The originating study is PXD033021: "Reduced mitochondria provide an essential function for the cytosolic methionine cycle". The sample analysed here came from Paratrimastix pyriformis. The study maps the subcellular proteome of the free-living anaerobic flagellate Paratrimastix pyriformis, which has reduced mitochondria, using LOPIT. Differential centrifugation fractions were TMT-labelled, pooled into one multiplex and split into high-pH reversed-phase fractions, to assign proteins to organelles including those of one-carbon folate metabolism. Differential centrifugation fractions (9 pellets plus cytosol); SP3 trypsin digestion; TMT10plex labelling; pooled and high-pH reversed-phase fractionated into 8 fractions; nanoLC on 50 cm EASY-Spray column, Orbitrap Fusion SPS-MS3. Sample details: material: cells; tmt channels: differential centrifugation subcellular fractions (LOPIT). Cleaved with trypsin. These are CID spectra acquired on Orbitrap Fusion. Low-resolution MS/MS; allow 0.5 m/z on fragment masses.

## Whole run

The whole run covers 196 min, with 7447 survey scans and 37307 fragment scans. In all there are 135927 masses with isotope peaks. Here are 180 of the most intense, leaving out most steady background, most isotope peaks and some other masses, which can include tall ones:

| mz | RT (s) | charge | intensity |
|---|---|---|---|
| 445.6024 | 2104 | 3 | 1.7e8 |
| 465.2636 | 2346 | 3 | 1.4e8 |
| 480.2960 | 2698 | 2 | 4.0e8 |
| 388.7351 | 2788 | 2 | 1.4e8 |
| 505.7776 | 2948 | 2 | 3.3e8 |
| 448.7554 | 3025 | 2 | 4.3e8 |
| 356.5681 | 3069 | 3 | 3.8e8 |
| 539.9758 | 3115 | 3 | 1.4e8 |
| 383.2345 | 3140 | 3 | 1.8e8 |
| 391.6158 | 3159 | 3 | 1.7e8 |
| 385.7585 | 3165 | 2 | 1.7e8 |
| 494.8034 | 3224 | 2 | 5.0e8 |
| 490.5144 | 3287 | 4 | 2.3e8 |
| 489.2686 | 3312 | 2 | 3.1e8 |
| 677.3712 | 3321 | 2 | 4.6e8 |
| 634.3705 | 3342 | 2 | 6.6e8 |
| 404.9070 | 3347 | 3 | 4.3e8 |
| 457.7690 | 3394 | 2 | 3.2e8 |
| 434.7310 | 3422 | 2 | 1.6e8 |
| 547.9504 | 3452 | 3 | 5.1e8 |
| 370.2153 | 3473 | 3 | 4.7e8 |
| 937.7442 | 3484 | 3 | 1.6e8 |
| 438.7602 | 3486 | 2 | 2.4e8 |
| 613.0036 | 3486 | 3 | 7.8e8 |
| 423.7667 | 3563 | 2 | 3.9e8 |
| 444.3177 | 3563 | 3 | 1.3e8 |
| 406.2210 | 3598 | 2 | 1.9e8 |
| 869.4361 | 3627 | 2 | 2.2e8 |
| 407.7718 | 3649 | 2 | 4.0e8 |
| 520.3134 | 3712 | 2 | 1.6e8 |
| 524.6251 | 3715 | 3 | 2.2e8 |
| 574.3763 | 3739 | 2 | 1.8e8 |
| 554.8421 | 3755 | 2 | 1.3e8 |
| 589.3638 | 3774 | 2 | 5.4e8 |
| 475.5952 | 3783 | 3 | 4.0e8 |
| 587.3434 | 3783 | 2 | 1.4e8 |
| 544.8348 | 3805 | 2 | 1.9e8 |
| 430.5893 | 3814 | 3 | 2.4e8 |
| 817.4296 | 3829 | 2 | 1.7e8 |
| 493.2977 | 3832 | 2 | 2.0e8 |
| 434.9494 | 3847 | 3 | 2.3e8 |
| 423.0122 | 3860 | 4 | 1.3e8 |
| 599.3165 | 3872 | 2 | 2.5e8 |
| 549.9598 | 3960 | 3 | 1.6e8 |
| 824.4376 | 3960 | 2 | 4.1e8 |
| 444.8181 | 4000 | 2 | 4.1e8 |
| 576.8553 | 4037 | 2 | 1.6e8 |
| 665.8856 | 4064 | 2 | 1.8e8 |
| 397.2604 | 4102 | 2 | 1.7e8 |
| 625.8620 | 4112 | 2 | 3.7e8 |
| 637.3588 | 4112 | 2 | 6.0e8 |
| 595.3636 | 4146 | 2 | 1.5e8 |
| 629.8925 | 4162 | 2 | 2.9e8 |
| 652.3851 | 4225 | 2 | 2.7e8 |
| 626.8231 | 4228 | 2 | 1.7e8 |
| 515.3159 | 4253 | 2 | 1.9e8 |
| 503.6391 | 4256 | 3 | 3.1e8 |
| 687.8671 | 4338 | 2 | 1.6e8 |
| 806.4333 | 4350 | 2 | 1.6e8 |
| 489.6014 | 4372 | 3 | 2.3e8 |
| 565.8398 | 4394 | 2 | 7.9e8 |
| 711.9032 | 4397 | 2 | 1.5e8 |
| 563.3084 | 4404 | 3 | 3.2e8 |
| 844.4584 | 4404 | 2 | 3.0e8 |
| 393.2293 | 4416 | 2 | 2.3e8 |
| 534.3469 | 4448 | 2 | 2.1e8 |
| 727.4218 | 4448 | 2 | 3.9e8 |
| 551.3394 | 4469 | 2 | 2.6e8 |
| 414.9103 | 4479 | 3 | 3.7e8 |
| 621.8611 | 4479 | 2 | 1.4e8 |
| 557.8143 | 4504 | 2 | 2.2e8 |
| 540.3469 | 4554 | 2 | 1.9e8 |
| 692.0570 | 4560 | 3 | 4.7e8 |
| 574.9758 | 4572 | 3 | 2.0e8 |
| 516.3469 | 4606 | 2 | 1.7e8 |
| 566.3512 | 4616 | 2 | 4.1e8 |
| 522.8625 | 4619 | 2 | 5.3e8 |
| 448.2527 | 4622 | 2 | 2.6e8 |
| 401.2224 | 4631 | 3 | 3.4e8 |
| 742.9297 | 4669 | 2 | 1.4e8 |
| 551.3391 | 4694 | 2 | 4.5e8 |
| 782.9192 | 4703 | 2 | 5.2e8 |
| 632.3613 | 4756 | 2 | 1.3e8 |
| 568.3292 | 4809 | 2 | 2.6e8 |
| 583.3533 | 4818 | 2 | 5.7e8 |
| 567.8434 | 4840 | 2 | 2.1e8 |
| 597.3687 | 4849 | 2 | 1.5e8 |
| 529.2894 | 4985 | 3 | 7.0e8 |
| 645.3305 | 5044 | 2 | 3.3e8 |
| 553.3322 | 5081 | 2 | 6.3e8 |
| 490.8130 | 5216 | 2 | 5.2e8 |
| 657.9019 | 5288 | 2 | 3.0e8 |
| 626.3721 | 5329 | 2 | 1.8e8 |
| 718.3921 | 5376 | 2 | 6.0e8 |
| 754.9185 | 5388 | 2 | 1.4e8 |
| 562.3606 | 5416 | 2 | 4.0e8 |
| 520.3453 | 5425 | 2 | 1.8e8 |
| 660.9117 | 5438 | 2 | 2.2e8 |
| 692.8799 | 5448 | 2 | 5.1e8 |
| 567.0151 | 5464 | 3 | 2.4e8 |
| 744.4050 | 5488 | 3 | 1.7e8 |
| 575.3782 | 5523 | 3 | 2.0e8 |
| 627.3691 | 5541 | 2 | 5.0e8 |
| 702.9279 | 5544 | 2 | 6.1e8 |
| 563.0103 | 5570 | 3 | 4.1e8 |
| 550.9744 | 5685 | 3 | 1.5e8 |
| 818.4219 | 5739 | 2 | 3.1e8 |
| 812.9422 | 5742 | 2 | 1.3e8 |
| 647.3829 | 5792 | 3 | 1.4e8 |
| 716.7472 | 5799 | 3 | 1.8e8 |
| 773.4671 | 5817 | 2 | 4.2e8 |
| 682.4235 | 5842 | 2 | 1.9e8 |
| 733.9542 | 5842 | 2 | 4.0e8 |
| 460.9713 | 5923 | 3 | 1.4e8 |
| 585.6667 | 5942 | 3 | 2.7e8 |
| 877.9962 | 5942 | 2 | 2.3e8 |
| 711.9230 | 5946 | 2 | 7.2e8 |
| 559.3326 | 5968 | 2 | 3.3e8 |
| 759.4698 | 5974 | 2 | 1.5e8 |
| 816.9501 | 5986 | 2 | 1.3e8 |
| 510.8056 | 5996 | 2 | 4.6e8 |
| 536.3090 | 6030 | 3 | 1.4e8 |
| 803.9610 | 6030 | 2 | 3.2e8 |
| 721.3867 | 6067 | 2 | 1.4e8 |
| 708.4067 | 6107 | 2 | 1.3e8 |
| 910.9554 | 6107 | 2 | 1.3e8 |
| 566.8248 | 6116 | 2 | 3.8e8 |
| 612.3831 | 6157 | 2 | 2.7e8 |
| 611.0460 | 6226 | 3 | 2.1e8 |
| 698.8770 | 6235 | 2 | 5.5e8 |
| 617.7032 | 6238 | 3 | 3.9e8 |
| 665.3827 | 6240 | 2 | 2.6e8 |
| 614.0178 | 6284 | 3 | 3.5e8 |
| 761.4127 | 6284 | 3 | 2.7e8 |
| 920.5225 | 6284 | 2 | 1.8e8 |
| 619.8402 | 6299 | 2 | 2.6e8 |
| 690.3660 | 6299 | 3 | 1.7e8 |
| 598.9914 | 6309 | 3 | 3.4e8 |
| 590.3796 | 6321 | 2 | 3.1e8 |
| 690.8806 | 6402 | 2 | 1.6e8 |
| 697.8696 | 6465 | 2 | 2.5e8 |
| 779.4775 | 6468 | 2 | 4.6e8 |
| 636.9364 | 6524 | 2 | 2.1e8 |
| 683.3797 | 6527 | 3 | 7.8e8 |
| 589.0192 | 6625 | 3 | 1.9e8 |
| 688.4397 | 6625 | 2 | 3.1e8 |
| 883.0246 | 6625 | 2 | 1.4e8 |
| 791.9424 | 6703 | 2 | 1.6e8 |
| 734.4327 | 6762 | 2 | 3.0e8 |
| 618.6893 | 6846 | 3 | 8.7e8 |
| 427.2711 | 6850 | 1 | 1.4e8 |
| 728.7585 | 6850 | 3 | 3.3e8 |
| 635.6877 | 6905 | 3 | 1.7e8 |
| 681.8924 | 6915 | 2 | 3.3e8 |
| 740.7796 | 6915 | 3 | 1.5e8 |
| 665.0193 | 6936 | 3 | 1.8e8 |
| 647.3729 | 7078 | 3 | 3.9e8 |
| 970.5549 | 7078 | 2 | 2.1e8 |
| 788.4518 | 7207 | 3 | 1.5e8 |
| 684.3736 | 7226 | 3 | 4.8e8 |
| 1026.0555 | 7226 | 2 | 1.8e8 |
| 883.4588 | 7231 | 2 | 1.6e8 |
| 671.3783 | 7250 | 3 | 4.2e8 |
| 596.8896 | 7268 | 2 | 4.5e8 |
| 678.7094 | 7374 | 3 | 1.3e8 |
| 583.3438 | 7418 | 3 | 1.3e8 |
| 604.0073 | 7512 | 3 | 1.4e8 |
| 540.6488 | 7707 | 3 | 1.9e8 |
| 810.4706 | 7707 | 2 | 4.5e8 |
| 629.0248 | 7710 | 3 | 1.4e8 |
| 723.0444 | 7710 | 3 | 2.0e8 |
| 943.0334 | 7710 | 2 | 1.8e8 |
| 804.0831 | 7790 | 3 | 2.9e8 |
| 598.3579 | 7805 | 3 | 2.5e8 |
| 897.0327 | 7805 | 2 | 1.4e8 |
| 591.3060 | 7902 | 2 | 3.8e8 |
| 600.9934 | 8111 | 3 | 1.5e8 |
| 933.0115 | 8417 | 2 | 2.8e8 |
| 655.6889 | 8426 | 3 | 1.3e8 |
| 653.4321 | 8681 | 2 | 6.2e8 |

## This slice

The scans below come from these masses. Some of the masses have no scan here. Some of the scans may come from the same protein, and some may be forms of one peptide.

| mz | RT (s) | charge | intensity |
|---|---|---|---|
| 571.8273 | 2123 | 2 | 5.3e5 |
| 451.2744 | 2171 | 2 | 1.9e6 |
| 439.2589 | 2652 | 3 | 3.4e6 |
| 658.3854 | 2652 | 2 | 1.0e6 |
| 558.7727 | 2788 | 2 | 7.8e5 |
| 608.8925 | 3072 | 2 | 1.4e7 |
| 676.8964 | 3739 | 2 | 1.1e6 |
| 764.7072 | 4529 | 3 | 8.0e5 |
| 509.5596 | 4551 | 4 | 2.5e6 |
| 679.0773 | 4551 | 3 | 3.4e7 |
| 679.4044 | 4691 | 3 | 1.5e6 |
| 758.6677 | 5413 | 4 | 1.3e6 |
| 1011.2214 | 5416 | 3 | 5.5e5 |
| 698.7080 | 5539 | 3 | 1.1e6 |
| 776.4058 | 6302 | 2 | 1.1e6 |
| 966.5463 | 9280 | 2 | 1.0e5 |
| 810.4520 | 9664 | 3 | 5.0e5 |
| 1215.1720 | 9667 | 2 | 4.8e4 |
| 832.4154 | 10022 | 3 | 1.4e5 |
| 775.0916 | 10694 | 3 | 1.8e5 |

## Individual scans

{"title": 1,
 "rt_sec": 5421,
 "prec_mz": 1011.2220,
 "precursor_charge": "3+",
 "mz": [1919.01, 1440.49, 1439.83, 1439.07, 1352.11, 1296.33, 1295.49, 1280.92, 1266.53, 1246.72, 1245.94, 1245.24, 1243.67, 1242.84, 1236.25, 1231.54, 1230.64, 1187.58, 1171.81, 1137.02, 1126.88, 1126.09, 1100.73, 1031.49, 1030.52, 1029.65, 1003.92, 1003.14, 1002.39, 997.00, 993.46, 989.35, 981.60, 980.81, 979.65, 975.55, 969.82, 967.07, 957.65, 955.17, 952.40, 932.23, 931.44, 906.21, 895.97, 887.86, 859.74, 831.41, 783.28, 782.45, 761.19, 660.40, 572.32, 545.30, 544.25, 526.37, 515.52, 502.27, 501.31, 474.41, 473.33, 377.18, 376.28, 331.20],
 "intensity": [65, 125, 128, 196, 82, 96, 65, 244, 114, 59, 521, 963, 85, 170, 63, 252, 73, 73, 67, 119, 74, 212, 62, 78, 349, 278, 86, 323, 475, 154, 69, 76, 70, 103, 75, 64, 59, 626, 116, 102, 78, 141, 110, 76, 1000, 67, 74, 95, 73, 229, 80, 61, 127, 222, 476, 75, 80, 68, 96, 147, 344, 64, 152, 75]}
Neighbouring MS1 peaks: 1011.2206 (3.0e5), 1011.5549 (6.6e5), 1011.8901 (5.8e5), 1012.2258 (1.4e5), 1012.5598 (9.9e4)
Matched peaks: 376.28 [y1]; 473.33 [y2]; 544.25 [y3]; 831.41 [y6]; 932.23 [y7]; 1029.65 [y8]; 515.52 [y8 2+]; 1100.73 [y9]; 1171.81 [y10]; 1242.84 [y11]; 1230.64 [y23 2+]; 1266.53 [y24 2+]; 331.20 [b1]; 501.31 [b3]; 572.32 [b4]; 782.45 [b6]; 895.97 [b16 2+]; 931.44 [b17 2+]; 1002.39 [b19 2+]; 1137.02 [b22 2+]; 1187.58 [b23 2+]; 526.37 [y3-H2O]; 957.65 [b18-H2O 2+]; 474.41 [y2 iso1]; 545.30 [y3 iso1]; 783.28 [b6 iso1]; 1243.67 [y11 iso1]
Top candidate: [TMT6plex]-TLGAPIPPRPTASGEDAAAPTATDAPK[TMT6plex]
ID confidence: almost certain
Source protein: WKF domain-containing protein (PAPYR_8947, A0ABQ8U9K5)

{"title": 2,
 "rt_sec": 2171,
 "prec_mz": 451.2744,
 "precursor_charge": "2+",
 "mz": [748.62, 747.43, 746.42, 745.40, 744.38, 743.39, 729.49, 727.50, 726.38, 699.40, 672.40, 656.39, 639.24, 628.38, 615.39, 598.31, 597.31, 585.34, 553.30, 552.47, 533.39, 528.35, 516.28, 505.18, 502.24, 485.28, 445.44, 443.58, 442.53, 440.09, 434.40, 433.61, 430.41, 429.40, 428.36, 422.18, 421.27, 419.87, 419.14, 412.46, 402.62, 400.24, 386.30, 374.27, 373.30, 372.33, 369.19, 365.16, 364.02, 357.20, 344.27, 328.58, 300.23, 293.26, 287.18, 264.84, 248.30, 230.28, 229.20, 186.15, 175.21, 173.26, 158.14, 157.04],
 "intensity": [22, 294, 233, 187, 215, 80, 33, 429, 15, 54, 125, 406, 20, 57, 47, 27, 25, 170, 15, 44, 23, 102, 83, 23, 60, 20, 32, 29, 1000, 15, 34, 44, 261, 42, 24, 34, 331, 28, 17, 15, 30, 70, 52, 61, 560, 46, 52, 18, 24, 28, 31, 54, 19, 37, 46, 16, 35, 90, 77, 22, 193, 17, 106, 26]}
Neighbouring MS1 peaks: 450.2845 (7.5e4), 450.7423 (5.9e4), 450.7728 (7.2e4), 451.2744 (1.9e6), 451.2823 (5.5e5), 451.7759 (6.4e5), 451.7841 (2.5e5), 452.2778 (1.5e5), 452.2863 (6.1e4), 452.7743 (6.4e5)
Matched peaks: 175.21 [y1]; 502.24 [y5]; 615.39 [y6]; 287.18 [b1]; 400.24 [b2]; 528.35 [b3]; 585.34 [b4]; 656.39 [b5]; 727.50 [b6]; 158.14 [y1-NH3]; 229.20 [y2-NH3]; 357.20 [y4-NH3]; 485.28 [y5-NH3]; 597.31 [y6-H2O]; 598.31 [y6-NH3]; 372.33 [a2]; 628.38 [a5]; 699.40 [a6]; 442.53 [p-H2O 2+]
Top candidate: [TMT6plex]-GLQGAAR
ID confidence: highly likely
Source protein: WKF domain-containing protein (PAPYR_8947, A0ABQ8U9K5)

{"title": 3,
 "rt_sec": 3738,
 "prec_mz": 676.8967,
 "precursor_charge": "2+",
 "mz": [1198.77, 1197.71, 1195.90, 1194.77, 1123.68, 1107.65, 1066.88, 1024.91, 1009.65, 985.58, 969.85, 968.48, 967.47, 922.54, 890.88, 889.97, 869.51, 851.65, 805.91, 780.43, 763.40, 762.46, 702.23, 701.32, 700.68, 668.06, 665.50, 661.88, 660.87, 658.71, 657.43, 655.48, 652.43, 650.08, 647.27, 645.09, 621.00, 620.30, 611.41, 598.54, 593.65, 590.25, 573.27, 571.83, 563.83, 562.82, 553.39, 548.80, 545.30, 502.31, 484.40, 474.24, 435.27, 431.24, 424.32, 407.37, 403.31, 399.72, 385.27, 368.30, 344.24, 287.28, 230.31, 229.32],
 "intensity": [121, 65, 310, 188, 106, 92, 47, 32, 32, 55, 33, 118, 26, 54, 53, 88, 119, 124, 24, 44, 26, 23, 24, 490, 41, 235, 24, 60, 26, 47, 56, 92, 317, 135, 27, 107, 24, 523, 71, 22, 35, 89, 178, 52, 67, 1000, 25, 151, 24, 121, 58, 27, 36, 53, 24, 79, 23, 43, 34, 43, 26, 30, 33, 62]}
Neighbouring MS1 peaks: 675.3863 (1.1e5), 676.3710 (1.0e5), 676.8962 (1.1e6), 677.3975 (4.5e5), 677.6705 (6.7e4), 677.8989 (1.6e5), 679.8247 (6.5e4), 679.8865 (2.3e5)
Matched peaks: 229.32 [y2]; 385.27 [y3]; 652.43 [y6]; 851.65 [y8]; 922.54 [y9]; 1009.65 [y10]; 287.28 [b1]; 344.24 [b2]; 431.24 [b3]; 502.31 [b4]; 573.27 [b5]; 701.32 [b6]; 869.51 [b8]; 968.48 [b9]; 562.82 [b10 2+]; 368.30 [y3-NH3]; 762.46 [y7-H2O]; 763.40 [y7-NH3]; 1107.65 [b10-NH3]; 403.31 [a3]; 474.24 [a4]; 545.30 [a5]; 668.06 [p-H2O 2+]; 702.23 [b6 iso1]
Top candidate: [TMT6plex]-GGSAAQPAVRPL
ID confidence: almost certain
Source protein: Uncharacterized protein (PAPYR_829, A0ABQ8UW42)

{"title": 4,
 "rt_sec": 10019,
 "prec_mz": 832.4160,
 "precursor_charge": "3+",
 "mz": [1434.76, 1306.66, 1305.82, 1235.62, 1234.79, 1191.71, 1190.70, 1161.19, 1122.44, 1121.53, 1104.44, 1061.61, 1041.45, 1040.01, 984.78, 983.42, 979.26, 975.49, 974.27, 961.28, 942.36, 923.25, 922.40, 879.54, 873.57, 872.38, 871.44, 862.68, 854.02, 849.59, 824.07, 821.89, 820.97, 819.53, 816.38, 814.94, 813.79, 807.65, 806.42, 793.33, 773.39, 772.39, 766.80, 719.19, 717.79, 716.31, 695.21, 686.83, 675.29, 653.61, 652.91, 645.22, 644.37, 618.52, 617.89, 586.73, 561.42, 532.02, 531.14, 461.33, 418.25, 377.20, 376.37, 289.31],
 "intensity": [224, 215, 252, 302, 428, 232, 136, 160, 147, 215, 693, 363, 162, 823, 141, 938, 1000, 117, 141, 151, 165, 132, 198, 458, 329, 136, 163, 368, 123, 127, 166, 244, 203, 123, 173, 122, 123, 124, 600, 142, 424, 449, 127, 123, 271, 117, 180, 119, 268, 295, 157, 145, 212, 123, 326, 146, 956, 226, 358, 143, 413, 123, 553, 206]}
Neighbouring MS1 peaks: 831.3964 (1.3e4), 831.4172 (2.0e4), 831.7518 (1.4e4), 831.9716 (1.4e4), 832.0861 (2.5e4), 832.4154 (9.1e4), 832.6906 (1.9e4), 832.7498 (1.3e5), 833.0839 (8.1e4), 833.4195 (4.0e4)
Matched peaks: 289.31 [y3]; 418.25 [y4]; 531.14 [y5]; 644.37 [y6]; 772.39 [y7]; 871.44 [y8]; 1061.61 [y9]; 1190.70 [y10]; 793.33 [b5]; 922.40 [b6]; 1121.53 [b8]; 561.42 [b8 2+]; 1234.79 [b9]; 1305.82 [b10]; 653.61 [b10 2+]; 1434.76 [b11]; 717.79 [b11 2+]; 862.68 [b13 2+]; 983.42 [b15 2+]; 1040.01 [b16 2+]; 1161.19 [b19 2+]; 974.27 [b15-H2O 2+]; 1104.44 [b17 2+ or b8-NH3]; 923.25 [b6 iso1]; 1122.44 [b8 iso1]; 1235.62 [b9 iso1]; 1306.66 [b10 iso1]
Top candidate: [TMT6plex]-GEM[Oxidation]TEEQALAEW[Trp->Kynurenin]VQILEGGR
ID confidence: highly likely
Source protein: Calcyphosin protein (PAPYR_9772, A0ABQ8U7I7)

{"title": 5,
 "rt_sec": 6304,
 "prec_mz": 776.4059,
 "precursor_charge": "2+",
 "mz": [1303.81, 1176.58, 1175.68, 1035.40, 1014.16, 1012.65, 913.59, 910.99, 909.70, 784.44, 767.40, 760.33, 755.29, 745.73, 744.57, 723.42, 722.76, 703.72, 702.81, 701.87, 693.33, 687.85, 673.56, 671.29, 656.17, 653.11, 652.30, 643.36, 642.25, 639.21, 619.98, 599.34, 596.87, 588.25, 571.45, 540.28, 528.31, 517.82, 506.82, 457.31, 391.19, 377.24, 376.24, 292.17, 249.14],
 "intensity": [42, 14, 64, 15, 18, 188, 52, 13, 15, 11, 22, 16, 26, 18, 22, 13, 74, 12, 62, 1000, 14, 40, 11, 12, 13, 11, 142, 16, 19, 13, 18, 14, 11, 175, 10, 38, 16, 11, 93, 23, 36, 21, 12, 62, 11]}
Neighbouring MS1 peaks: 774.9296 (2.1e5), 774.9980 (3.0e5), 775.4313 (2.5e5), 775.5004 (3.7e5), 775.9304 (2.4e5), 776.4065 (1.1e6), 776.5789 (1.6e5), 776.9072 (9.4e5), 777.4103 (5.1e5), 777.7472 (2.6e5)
Matched peaks: 377.24 [y3]; 540.28 [y4]; 913.59 [b6]; 1012.65 [b7]; 1175.68 [b8]; 1303.81 [b9]; 1176.58 [b8 iso1]
Top candidate: [TMT6plex]-VAQQQEVYQVM
ID confidence: highly likely
Source protein: Uncharacterized protein (PAPYR_829, A0ABQ8UW42)

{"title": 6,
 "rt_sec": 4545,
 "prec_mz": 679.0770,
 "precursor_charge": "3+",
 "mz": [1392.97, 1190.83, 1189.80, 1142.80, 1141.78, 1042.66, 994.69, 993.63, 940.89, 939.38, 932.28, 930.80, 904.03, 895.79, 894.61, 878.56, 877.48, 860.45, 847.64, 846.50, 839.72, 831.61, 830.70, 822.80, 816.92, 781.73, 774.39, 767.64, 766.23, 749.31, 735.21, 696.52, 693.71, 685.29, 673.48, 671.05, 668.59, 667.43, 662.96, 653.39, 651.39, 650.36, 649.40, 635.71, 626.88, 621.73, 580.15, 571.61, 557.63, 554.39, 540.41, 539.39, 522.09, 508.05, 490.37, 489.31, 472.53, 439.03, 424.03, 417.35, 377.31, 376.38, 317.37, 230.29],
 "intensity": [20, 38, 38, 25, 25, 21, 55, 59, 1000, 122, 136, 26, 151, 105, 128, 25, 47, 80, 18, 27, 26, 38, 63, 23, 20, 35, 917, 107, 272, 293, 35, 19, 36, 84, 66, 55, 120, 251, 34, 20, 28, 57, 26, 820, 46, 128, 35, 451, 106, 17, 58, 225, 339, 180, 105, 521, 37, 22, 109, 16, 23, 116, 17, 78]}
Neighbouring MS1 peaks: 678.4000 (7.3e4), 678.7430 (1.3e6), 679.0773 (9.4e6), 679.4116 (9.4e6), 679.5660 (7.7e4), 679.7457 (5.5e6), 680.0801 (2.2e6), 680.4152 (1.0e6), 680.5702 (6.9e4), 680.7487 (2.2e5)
Matched peaks: 376.38 [y1]; 539.39 [y2]; 667.43 [y3]; 894.61 [y5]; 993.63 [y6]; 1189.80 [y8]; 774.39 [y9 2+]; 489.31 [b3]; 846.50 [b4]; 424.03 [b4 2+]; 472.53 [b5 2+]; 1042.66 [b6]; 522.09 [b6 2+]; 1141.78 [b7]; 571.61 [b7 2+]; 635.71 [b8 2+]; 685.29 [b9 2+]; 749.31 [b10 2+]; 830.70 [b11 2+]; 649.40 [y3-H2O]; 650.36 [y3-NH3]; 877.48 [y5-NH3]; 377.31 [y1 iso1]; 490.37 [b3 iso1]; 540.41 [y2 iso1]; 651.39 [y3-NH3 iso1]; 668.59 [y3 iso1]; 847.64 [b4 iso1]; 878.56 [y5-NH3 iso1]
Top candidate: [TMT6plex]-SGDK[TMT6plex]PVVQVQYK[TMT6plex]
ID confidence: almost certain
Source protein: Uncharacterized protein (PAPYR_829, A0ABQ8UW42)

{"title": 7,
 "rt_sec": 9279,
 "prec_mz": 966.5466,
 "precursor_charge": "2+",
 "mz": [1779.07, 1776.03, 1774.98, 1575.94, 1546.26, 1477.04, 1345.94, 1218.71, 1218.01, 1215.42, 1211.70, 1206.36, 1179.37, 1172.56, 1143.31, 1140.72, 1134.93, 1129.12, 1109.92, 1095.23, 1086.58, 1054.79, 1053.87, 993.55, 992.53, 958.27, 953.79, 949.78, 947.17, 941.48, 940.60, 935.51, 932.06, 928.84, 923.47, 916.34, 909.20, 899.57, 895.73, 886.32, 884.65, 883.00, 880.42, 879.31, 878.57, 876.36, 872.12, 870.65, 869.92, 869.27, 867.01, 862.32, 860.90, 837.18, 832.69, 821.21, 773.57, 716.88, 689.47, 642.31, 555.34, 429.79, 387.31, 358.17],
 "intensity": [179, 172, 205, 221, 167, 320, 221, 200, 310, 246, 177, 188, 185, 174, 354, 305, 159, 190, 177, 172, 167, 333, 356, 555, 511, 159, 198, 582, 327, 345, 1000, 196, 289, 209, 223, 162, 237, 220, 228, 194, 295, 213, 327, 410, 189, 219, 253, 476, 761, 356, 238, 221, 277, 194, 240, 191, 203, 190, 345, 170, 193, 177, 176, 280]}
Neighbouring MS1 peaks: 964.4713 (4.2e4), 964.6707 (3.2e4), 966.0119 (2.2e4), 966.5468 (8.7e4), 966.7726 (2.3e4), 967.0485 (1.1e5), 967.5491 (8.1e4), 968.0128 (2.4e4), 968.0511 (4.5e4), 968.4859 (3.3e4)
Matched peaks: 387.31 [y3]; 940.60 [y8]; 1053.87 [y9]; 358.17 [b1]; 879.31 [b5]; 992.53 [b6]; 923.47 [y8-NH3]; 862.32 [b5-NH3]; 941.48 [y8 iso1]
Top candidate: [TMT6plex]-QVMQYIPVIEDIVR
ID confidence: about even
Source protein: Uncharacterized protein (PAPYR_829, A0ABQ8UW42), if the peptide is right

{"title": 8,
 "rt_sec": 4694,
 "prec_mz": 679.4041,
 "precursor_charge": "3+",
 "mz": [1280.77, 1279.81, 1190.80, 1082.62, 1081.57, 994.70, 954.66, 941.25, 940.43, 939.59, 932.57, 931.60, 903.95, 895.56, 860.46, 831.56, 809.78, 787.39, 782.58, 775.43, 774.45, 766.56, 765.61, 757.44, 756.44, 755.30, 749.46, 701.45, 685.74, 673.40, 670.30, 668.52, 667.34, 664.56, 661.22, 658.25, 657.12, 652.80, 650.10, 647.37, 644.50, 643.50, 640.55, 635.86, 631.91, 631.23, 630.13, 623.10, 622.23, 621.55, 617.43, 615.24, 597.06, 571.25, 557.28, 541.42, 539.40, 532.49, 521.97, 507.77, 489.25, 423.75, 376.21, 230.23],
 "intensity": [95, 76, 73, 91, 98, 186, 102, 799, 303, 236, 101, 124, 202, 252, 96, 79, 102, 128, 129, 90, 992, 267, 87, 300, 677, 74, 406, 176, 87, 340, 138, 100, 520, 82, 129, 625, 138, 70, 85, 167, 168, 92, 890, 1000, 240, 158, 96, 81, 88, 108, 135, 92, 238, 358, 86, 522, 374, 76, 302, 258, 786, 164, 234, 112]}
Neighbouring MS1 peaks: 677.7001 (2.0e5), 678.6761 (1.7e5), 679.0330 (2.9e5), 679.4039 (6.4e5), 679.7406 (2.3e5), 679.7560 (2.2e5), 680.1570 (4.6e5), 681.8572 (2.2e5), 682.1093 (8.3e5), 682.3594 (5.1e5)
Against scan 6, this peptide measures about 0.98 Da heavier. Shared peaks include scan 6's b7 2+, b8 2+, b9 2+, b10 2+, y1, y2, y3 and y9 2+.
Matched peaks: 376.21 [y1]; 539.40 [y2]; 667.34 [y3]; 766.56 [y4]; 895.56 [y5]; 994.70 [y6]; 1190.80 [y8]; 774.45 [y9 2+]; 860.46 [y11 2+]; 489.25 [b3]; 423.75 [b4 2+]; 521.97 [b6 2+]; 571.25 [b7 2+]; 635.86 [b8 2+]; 685.74 [b9 2+]; 749.46 [b10 2+]; 673.40 [p-H2O 3+]; 668.52 [y3 iso1]
Top candidate: [TMT6plex]-SGDK[TMT6plex]PVVQ[Deamidated]VQYK[TMT6plex]
ID confidence: almost certain
Source protein: Uncharacterized protein (PAPYR_829, A0ABQ8UW42)

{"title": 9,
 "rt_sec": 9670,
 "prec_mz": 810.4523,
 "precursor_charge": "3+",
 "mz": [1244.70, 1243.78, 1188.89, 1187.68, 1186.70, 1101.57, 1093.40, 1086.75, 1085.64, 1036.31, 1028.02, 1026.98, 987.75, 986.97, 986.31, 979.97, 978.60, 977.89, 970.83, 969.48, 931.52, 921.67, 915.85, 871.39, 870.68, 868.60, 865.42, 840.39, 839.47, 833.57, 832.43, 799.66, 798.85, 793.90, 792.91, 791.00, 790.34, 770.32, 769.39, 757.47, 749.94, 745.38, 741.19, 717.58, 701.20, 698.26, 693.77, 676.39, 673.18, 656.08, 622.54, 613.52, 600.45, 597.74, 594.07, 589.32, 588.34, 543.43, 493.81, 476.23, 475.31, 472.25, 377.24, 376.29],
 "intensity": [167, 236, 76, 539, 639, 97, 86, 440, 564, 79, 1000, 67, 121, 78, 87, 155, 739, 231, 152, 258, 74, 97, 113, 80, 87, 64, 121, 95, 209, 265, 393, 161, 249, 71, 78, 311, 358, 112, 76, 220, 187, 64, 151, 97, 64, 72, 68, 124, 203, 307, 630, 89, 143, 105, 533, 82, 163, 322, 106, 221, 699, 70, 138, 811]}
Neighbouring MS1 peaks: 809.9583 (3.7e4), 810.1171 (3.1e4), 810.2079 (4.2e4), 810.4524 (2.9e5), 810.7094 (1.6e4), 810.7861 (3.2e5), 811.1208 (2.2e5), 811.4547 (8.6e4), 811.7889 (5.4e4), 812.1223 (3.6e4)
Matched peaks: 376.29 [y1]; 475.31 [y2]; 588.34 [y3]; 717.58 [y4]; 832.43 [y5]; 931.52 [y6]; 1243.78 [y9]; 622.54 [y9 2+]; 673.18 [y10 2+]; 1026.98 [y16 2+]; 676.39 [b4]; 839.47 [b5]; 1085.64 [b7]; 543.43 [b7 2+]; 1186.70 [b8]; 594.07 [b8 2+]; 749.94 [b11 2+]; 921.67 [b14 2+]; 977.89 [b15 2+]; 1028.02 [b16 2+]; 613.52 [y9-H2O 2+]; 868.60 [y13-H2O 2+]; 476.23 [y2 iso1]; 589.32 [y3 iso1]; 833.57 [y5 iso1]; 840.39 [b5 iso1]; 1086.75 [b7 iso1]; 1187.68 [b8 iso1]; 1244.70 [y9 iso1]
Top candidate: [TMT6plex]-FDAIYFVTPQSVDEIVK[TMT6plex]
ID confidence: almost certain
Source protein: Uncharacterized protein (PAPYR_829, A0ABQ8UW42)

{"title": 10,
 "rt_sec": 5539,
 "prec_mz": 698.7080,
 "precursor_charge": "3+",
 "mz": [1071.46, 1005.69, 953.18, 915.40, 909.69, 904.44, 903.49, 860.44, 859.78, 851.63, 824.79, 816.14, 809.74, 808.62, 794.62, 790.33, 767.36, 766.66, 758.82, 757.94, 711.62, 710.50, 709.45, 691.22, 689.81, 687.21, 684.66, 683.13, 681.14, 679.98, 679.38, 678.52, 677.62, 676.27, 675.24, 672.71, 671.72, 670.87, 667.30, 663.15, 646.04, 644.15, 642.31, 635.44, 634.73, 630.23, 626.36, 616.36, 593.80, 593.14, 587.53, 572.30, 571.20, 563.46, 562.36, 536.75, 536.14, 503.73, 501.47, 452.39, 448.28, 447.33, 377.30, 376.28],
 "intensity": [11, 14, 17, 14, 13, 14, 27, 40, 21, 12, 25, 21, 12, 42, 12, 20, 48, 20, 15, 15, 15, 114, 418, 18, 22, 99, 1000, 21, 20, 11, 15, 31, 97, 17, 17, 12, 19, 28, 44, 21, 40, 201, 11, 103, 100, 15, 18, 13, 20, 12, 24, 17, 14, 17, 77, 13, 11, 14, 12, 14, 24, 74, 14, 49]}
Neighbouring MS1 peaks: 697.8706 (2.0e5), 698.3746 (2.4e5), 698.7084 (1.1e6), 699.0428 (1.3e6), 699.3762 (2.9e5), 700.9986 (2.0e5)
Matched peaks: 376.28 [y1]; 447.33 [y2]; 562.36 [y3]; 709.45 [y4]; 808.62 [y5]; 903.49 [b6]; 644.15 [b10 2+]; 634.73 [b10-H2O 2+]; 684.66 [b11-H2O 2+]; 377.30 [y1 iso1]; 448.28 [y2 iso1]; 563.46 [y3 iso1]; 710.50 [y4 iso1]; 809.74 [y5 iso1]; 904.44 [b6 iso1]
Top candidate: [TMT6plex]-NQVAM[Oxidation]NPANTVFDAK[TMT6plex]
ID confidence: almost certain
Source protein: Uncharacterized protein (PAPYR_829, A0ABQ8UW42)

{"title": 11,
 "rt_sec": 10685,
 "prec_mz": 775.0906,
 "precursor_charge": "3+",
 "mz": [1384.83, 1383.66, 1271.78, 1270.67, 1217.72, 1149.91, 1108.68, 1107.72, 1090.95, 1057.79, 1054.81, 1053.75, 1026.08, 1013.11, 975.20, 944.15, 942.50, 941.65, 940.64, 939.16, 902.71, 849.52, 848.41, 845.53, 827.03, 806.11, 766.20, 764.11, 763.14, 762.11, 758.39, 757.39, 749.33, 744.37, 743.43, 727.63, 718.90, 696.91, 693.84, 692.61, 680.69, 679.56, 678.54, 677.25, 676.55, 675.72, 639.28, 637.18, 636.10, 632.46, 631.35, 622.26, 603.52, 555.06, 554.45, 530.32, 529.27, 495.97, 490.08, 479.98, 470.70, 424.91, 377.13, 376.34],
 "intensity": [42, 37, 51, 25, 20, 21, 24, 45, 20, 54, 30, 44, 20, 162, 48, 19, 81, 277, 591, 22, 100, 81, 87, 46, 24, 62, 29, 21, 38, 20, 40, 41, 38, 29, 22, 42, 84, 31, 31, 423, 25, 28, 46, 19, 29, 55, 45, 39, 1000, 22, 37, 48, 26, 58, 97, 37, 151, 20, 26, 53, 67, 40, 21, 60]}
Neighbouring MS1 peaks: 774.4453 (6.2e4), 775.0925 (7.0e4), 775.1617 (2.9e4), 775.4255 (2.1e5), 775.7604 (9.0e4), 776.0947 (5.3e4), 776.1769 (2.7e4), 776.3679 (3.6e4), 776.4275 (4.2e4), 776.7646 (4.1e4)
Matched peaks: 631.35 [y5]; 744.37 [y6]; 940.64 [y8]; 470.70 [y8 2+]; 1053.75 [y9]; 749.33 [b4]; 848.41 [b5]; 1107.72 [b7]; 554.45 [b7 2+]; 1270.67 [b8]; 636.10 [b8 2+]; 1383.66 [b9]; 692.61 [b9 2+]; 902.71 [b13-H2O 2+]; 941.65 [y8 iso1]; 1054.81 [y9 iso1]; 1108.68 [b7 iso1]
Top candidate: [TMT6plex]-EVYQVMQYIPVIEDIVR
ID confidence: highly likely
Source protein: Uncharacterized protein (PAPYR_829, A0ABQ8UW42)

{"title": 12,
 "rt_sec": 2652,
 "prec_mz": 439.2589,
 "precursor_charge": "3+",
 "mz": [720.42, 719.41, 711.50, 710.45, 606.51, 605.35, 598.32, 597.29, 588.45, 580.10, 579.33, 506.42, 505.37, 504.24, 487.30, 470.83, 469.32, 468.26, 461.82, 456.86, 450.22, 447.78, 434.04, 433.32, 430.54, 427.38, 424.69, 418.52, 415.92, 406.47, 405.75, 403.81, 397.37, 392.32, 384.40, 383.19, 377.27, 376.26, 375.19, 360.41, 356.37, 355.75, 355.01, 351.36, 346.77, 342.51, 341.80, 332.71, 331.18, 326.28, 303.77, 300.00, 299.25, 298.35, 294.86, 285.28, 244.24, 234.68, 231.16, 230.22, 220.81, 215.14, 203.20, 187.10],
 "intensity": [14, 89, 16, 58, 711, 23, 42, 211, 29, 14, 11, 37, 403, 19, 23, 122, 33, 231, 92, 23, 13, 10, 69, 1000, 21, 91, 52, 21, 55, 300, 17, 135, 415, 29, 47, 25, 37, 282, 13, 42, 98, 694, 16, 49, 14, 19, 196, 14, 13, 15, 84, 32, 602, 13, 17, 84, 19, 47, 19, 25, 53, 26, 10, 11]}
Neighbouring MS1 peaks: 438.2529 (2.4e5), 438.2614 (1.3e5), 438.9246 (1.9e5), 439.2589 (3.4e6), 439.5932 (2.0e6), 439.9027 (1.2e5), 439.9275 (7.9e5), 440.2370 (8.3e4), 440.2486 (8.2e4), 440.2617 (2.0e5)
Matched peaks: 376.26 [y1]; 505.37 [y2]; 606.51 [y3]; 303.77 [y3 2+]; 719.41 [y4]; 360.41 [y4 2+]; 424.69 [y5 2+]; 468.26 [b2]; 234.68 [b2 2+]; 597.29 [b3]; 299.25 [b3 2+]; 710.45 [b4]; 355.75 [b4 2+]; 406.47 [b5 2+]; 470.83 [b6 2+]; 487.30 [y2-H2O]; 397.37 [b5-H2O 2+]; 461.82 [b6-H2O 2+]; 433.32 [p-H2O 3+]; 377.27 [y1 iso1]; 469.32 [b2 iso1]; 506.42 [y2 iso1]; 598.32 [b3 iso1]; 711.50 [b4 iso1]; 720.42 [y4 iso1]
Top candidate: [TMT6plex]-THELTEK[TMT6plex]
ID confidence: almost certain
Source protein: Uncharacterized protein (PAPYR_829, A0ABQ8UW42)

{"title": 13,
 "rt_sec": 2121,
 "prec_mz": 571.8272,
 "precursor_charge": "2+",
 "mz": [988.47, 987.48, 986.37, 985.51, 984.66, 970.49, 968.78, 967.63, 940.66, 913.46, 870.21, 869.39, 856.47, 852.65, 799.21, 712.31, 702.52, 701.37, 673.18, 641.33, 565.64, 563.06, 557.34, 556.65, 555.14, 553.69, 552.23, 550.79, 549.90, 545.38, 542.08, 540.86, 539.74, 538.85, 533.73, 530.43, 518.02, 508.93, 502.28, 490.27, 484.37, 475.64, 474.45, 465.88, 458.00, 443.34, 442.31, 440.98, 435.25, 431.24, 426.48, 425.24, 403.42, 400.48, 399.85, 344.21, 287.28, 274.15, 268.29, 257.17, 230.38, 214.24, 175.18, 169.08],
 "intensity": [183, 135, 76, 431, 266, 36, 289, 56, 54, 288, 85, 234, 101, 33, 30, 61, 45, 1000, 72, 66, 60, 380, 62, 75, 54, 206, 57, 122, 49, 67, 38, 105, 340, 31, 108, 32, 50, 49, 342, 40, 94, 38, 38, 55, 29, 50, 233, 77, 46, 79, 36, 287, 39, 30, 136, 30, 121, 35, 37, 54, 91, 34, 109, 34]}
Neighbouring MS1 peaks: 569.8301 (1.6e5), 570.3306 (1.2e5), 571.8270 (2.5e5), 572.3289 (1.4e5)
Relative to scan 3, this peptide measures about 210.14 Da lighter. The peaks in common include scan 3's b1, b2, b3, b4, b6 and b8. Moved by the same mass: that scan's y3 to 175.18 (y1 here), y6 to 442.31 (y4 here), y8 to 641.33 (y6 here).
Matched peaks: 175.18 [y1]; 274.15 [y2]; 442.31 [y4]; 641.33 [y6]; 856.47 [y9]; 287.28 [b1]; 344.21 [b2]; 431.24 [b3]; 502.28 [b4]; 701.37 [b6]; 869.39 [b8]; 257.17 [y2-NH3]; 425.24 [y4-NH3]; 484.37 [b4-H2O]; 563.06 [p-H2O 2+]; 443.34 [y4 iso1]; 702.52 [b6 iso1]; 870.21 [b8 iso1]
Top candidate: [TMT6plex]-GGSAAQPAVR
ID confidence: almost certain
Source protein: Uncharacterized protein (PAPYR_829, A0ABQ8UW42)

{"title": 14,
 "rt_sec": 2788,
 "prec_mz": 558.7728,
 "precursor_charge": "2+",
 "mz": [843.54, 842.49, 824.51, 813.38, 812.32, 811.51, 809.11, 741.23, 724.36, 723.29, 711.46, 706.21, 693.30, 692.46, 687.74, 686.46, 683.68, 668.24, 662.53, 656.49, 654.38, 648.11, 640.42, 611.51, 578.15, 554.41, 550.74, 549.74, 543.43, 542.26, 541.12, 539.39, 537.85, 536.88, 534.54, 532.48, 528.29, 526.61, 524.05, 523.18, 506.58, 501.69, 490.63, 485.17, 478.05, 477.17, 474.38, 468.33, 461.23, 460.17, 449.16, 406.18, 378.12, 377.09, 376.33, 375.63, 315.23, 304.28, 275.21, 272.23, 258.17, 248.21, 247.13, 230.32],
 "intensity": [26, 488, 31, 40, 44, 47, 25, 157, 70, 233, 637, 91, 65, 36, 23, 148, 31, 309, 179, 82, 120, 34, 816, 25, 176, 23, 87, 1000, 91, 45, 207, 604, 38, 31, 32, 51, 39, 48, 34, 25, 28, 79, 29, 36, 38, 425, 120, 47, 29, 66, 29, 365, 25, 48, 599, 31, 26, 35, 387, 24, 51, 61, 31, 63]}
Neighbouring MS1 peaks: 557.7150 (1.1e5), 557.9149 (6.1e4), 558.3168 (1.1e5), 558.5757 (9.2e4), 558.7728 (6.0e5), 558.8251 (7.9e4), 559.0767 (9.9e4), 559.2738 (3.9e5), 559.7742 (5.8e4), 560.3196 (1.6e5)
Matched peaks: 376.33 [y1]; 539.39 [y2]; 640.42 [y3]; 711.46 [y4]; 842.49 [y5]; 275.21 [b2]; 406.18 [b3]; 477.17 [b4]; 578.15 [b5]; 741.23 [b6]; 824.51 [y5-H2O]; 258.17 [b2-NH3]; 460.17 [b4-NH3]; 723.29 [b6-H2O]; 247.13 [a2]; 449.16 [a4]; 549.74 [p-H2O 2+]; 478.05 [b4 iso1]; 843.54 [y5 iso1]
Top candidate: NC[Carbamidomethyl]MATYK[TMT6plex]
ID confidence: almost certain
Source protein: Uncharacterized protein (PAPYR_829, A0ABQ8UW42)

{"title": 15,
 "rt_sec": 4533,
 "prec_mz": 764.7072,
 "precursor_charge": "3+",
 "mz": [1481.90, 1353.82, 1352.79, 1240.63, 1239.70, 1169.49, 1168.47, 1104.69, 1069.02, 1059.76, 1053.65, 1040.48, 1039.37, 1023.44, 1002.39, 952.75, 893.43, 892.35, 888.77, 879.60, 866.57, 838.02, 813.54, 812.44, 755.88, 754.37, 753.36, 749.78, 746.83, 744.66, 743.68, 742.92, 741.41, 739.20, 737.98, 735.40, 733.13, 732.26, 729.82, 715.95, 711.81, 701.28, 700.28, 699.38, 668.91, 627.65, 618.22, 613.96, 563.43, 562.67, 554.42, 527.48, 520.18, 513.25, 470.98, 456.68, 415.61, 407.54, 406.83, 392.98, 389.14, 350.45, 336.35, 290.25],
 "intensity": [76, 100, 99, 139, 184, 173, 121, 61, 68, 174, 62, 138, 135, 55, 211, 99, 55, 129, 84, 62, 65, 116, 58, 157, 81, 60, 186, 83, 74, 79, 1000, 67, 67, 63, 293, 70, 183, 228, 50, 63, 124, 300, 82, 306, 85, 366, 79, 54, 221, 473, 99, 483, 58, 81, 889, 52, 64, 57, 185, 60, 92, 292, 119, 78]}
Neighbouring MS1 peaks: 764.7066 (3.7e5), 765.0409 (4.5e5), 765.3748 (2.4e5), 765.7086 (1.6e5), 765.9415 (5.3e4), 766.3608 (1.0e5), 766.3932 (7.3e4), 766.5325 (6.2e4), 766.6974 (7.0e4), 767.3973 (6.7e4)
Matched peaks: 290.25 [y2]; 389.14 [y3]; 618.22 [y5]; 732.26 [y6]; 892.35 [y7]; 1039.37 [y8]; 520.18 [y8 2+]; 1168.47 [y9]; 699.38 [b4]; 350.45 [b4 2+]; 812.44 [b5]; 406.83 [b5 2+]; 470.98 [b6 2+]; 1053.65 [b7]; 527.48 [b7 2+]; 562.67 [b8 2+]; 627.65 [b9 2+]; 701.28 [b10 2+]; 838.02 [b12 2+]; 888.77 [b13 2+]; 952.75 [b14 2+]; 1002.39 [b15 2+]; 1059.76 [b16 2+]; 879.60 [b13-H2O 2+]; 700.28 [b4 iso1]; 813.54 [b5 iso1]; 893.43 [y7 iso1]
Top candidate: [TMT6plex]-FGQHIQLAEM[Oxidation]C[Carbamidomethyl]NTQVDR
ID confidence: almost certain
Source protein: Uncharacterized protein (PAPYR_829, A0ABQ8UW42)

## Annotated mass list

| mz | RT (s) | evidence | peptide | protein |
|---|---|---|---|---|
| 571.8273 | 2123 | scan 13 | [TMT6plex]-GGSAAQPAVR | Uncharacterized protein (A0ABQ8UW42) |
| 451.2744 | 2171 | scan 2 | [TMT6plex]-GLQGAAR | WKF domain-containing protein (A0ABQ8U9K5) |
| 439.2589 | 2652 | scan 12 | [TMT6plex]-THELTEK[TMT6plex] | Uncharacterized protein (A0ABQ8UW42) |
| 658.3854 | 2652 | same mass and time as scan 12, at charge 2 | [TMT6plex]-THELTEK[TMT6plex] | Uncharacterized protein (A0ABQ8UW42) |
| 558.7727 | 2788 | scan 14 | NC[Carbamidomethyl]MATYK[TMT6plex] | Uncharacterized protein (A0ABQ8UW42) |
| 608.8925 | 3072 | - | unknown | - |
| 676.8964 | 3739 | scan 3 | [TMT6plex]-GGSAAQPAVRPL | Uncharacterized protein (A0ABQ8UW42) |
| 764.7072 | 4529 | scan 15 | [TMT6plex]-FGQHIQLAEM[Oxidation]C[Carbamidomethyl]NTQVDR | Uncharacterized protein (A0ABQ8UW42) |
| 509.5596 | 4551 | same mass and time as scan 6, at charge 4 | [TMT6plex]-SGDK[TMT6plex]PVVQVQYK[TMT6plex] | Uncharacterized protein (A0ABQ8UW42) |
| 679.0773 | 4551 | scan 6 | [TMT6plex]-SGDK[TMT6plex]PVVQVQYK[TMT6plex] | Uncharacterized protein (A0ABQ8UW42) |
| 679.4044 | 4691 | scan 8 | [TMT6plex]-SGDK[TMT6plex]PVVQ[Deamidated]VQYK[TMT6plex] | Uncharacterized protein (A0ABQ8UW42) |
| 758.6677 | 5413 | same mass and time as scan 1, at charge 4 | [TMT6plex]-TLGAPIPPRPTASGEDAAAPTATDAPK[TMT6plex] | WKF domain-containing protein (A0ABQ8U9K5) |
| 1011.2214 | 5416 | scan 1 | [TMT6plex]-TLGAPIPPRPTASGEDAAAPTATDAPK[TMT6plex] | WKF domain-containing protein (A0ABQ8U9K5) |
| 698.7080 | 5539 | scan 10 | [TMT6plex]-NQVAM[Oxidation]NPANTVFDAK[TMT6plex] | Uncharacterized protein (A0ABQ8UW42) |
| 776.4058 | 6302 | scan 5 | [TMT6plex]-VAQQQEVYQVM | Uncharacterized protein (A0ABQ8UW42) |
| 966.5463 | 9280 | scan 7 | [TMT6plex]-QVMQYIPVIEDIVR (only a guess) | Uncharacterized protein (A0ABQ8UW42), if the peptide is right |
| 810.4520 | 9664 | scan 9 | [TMT6plex]-FDAIYFVTPQSVDEIVK[TMT6plex] | Uncharacterized protein (A0ABQ8UW42) |
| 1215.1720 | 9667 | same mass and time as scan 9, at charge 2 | [TMT6plex]-FDAIYFVTPQSVDEIVK[TMT6plex] | Uncharacterized protein (A0ABQ8UW42) |
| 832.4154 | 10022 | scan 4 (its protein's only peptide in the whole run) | [TMT6plex]-GEM[Oxidation]TEEQALAEW[Trp->Kynurenin]VQILEGGR | Calcyphosin protein (A0ABQ8U7I7) (rests on one peptide) |
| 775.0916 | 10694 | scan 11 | [TMT6plex]-EVYQVMQYIPVIEDIVR | Uncharacterized protein (A0ABQ8UW42) |

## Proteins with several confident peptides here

- Scans 1 and 2: 2 peptides of WKF domain-containing protein (PAPYR_8947, A0ABQ8U9K5). These scans cover residues 71-77 and 154-180 of its 188 residues.
- Scans 3, 5, 6, 8, 9, 10, 11, 12, 13, 14 and 15: 10 peptides of Uncharacterized protein (PAPYR_829, A0ABQ8UW42). These scans cover residues 103-109, 127-143, 276-282, 418-434, 543-564, 622-633, 741-755 and 782-793 of its 898 residues. Scan 7 may belong here too.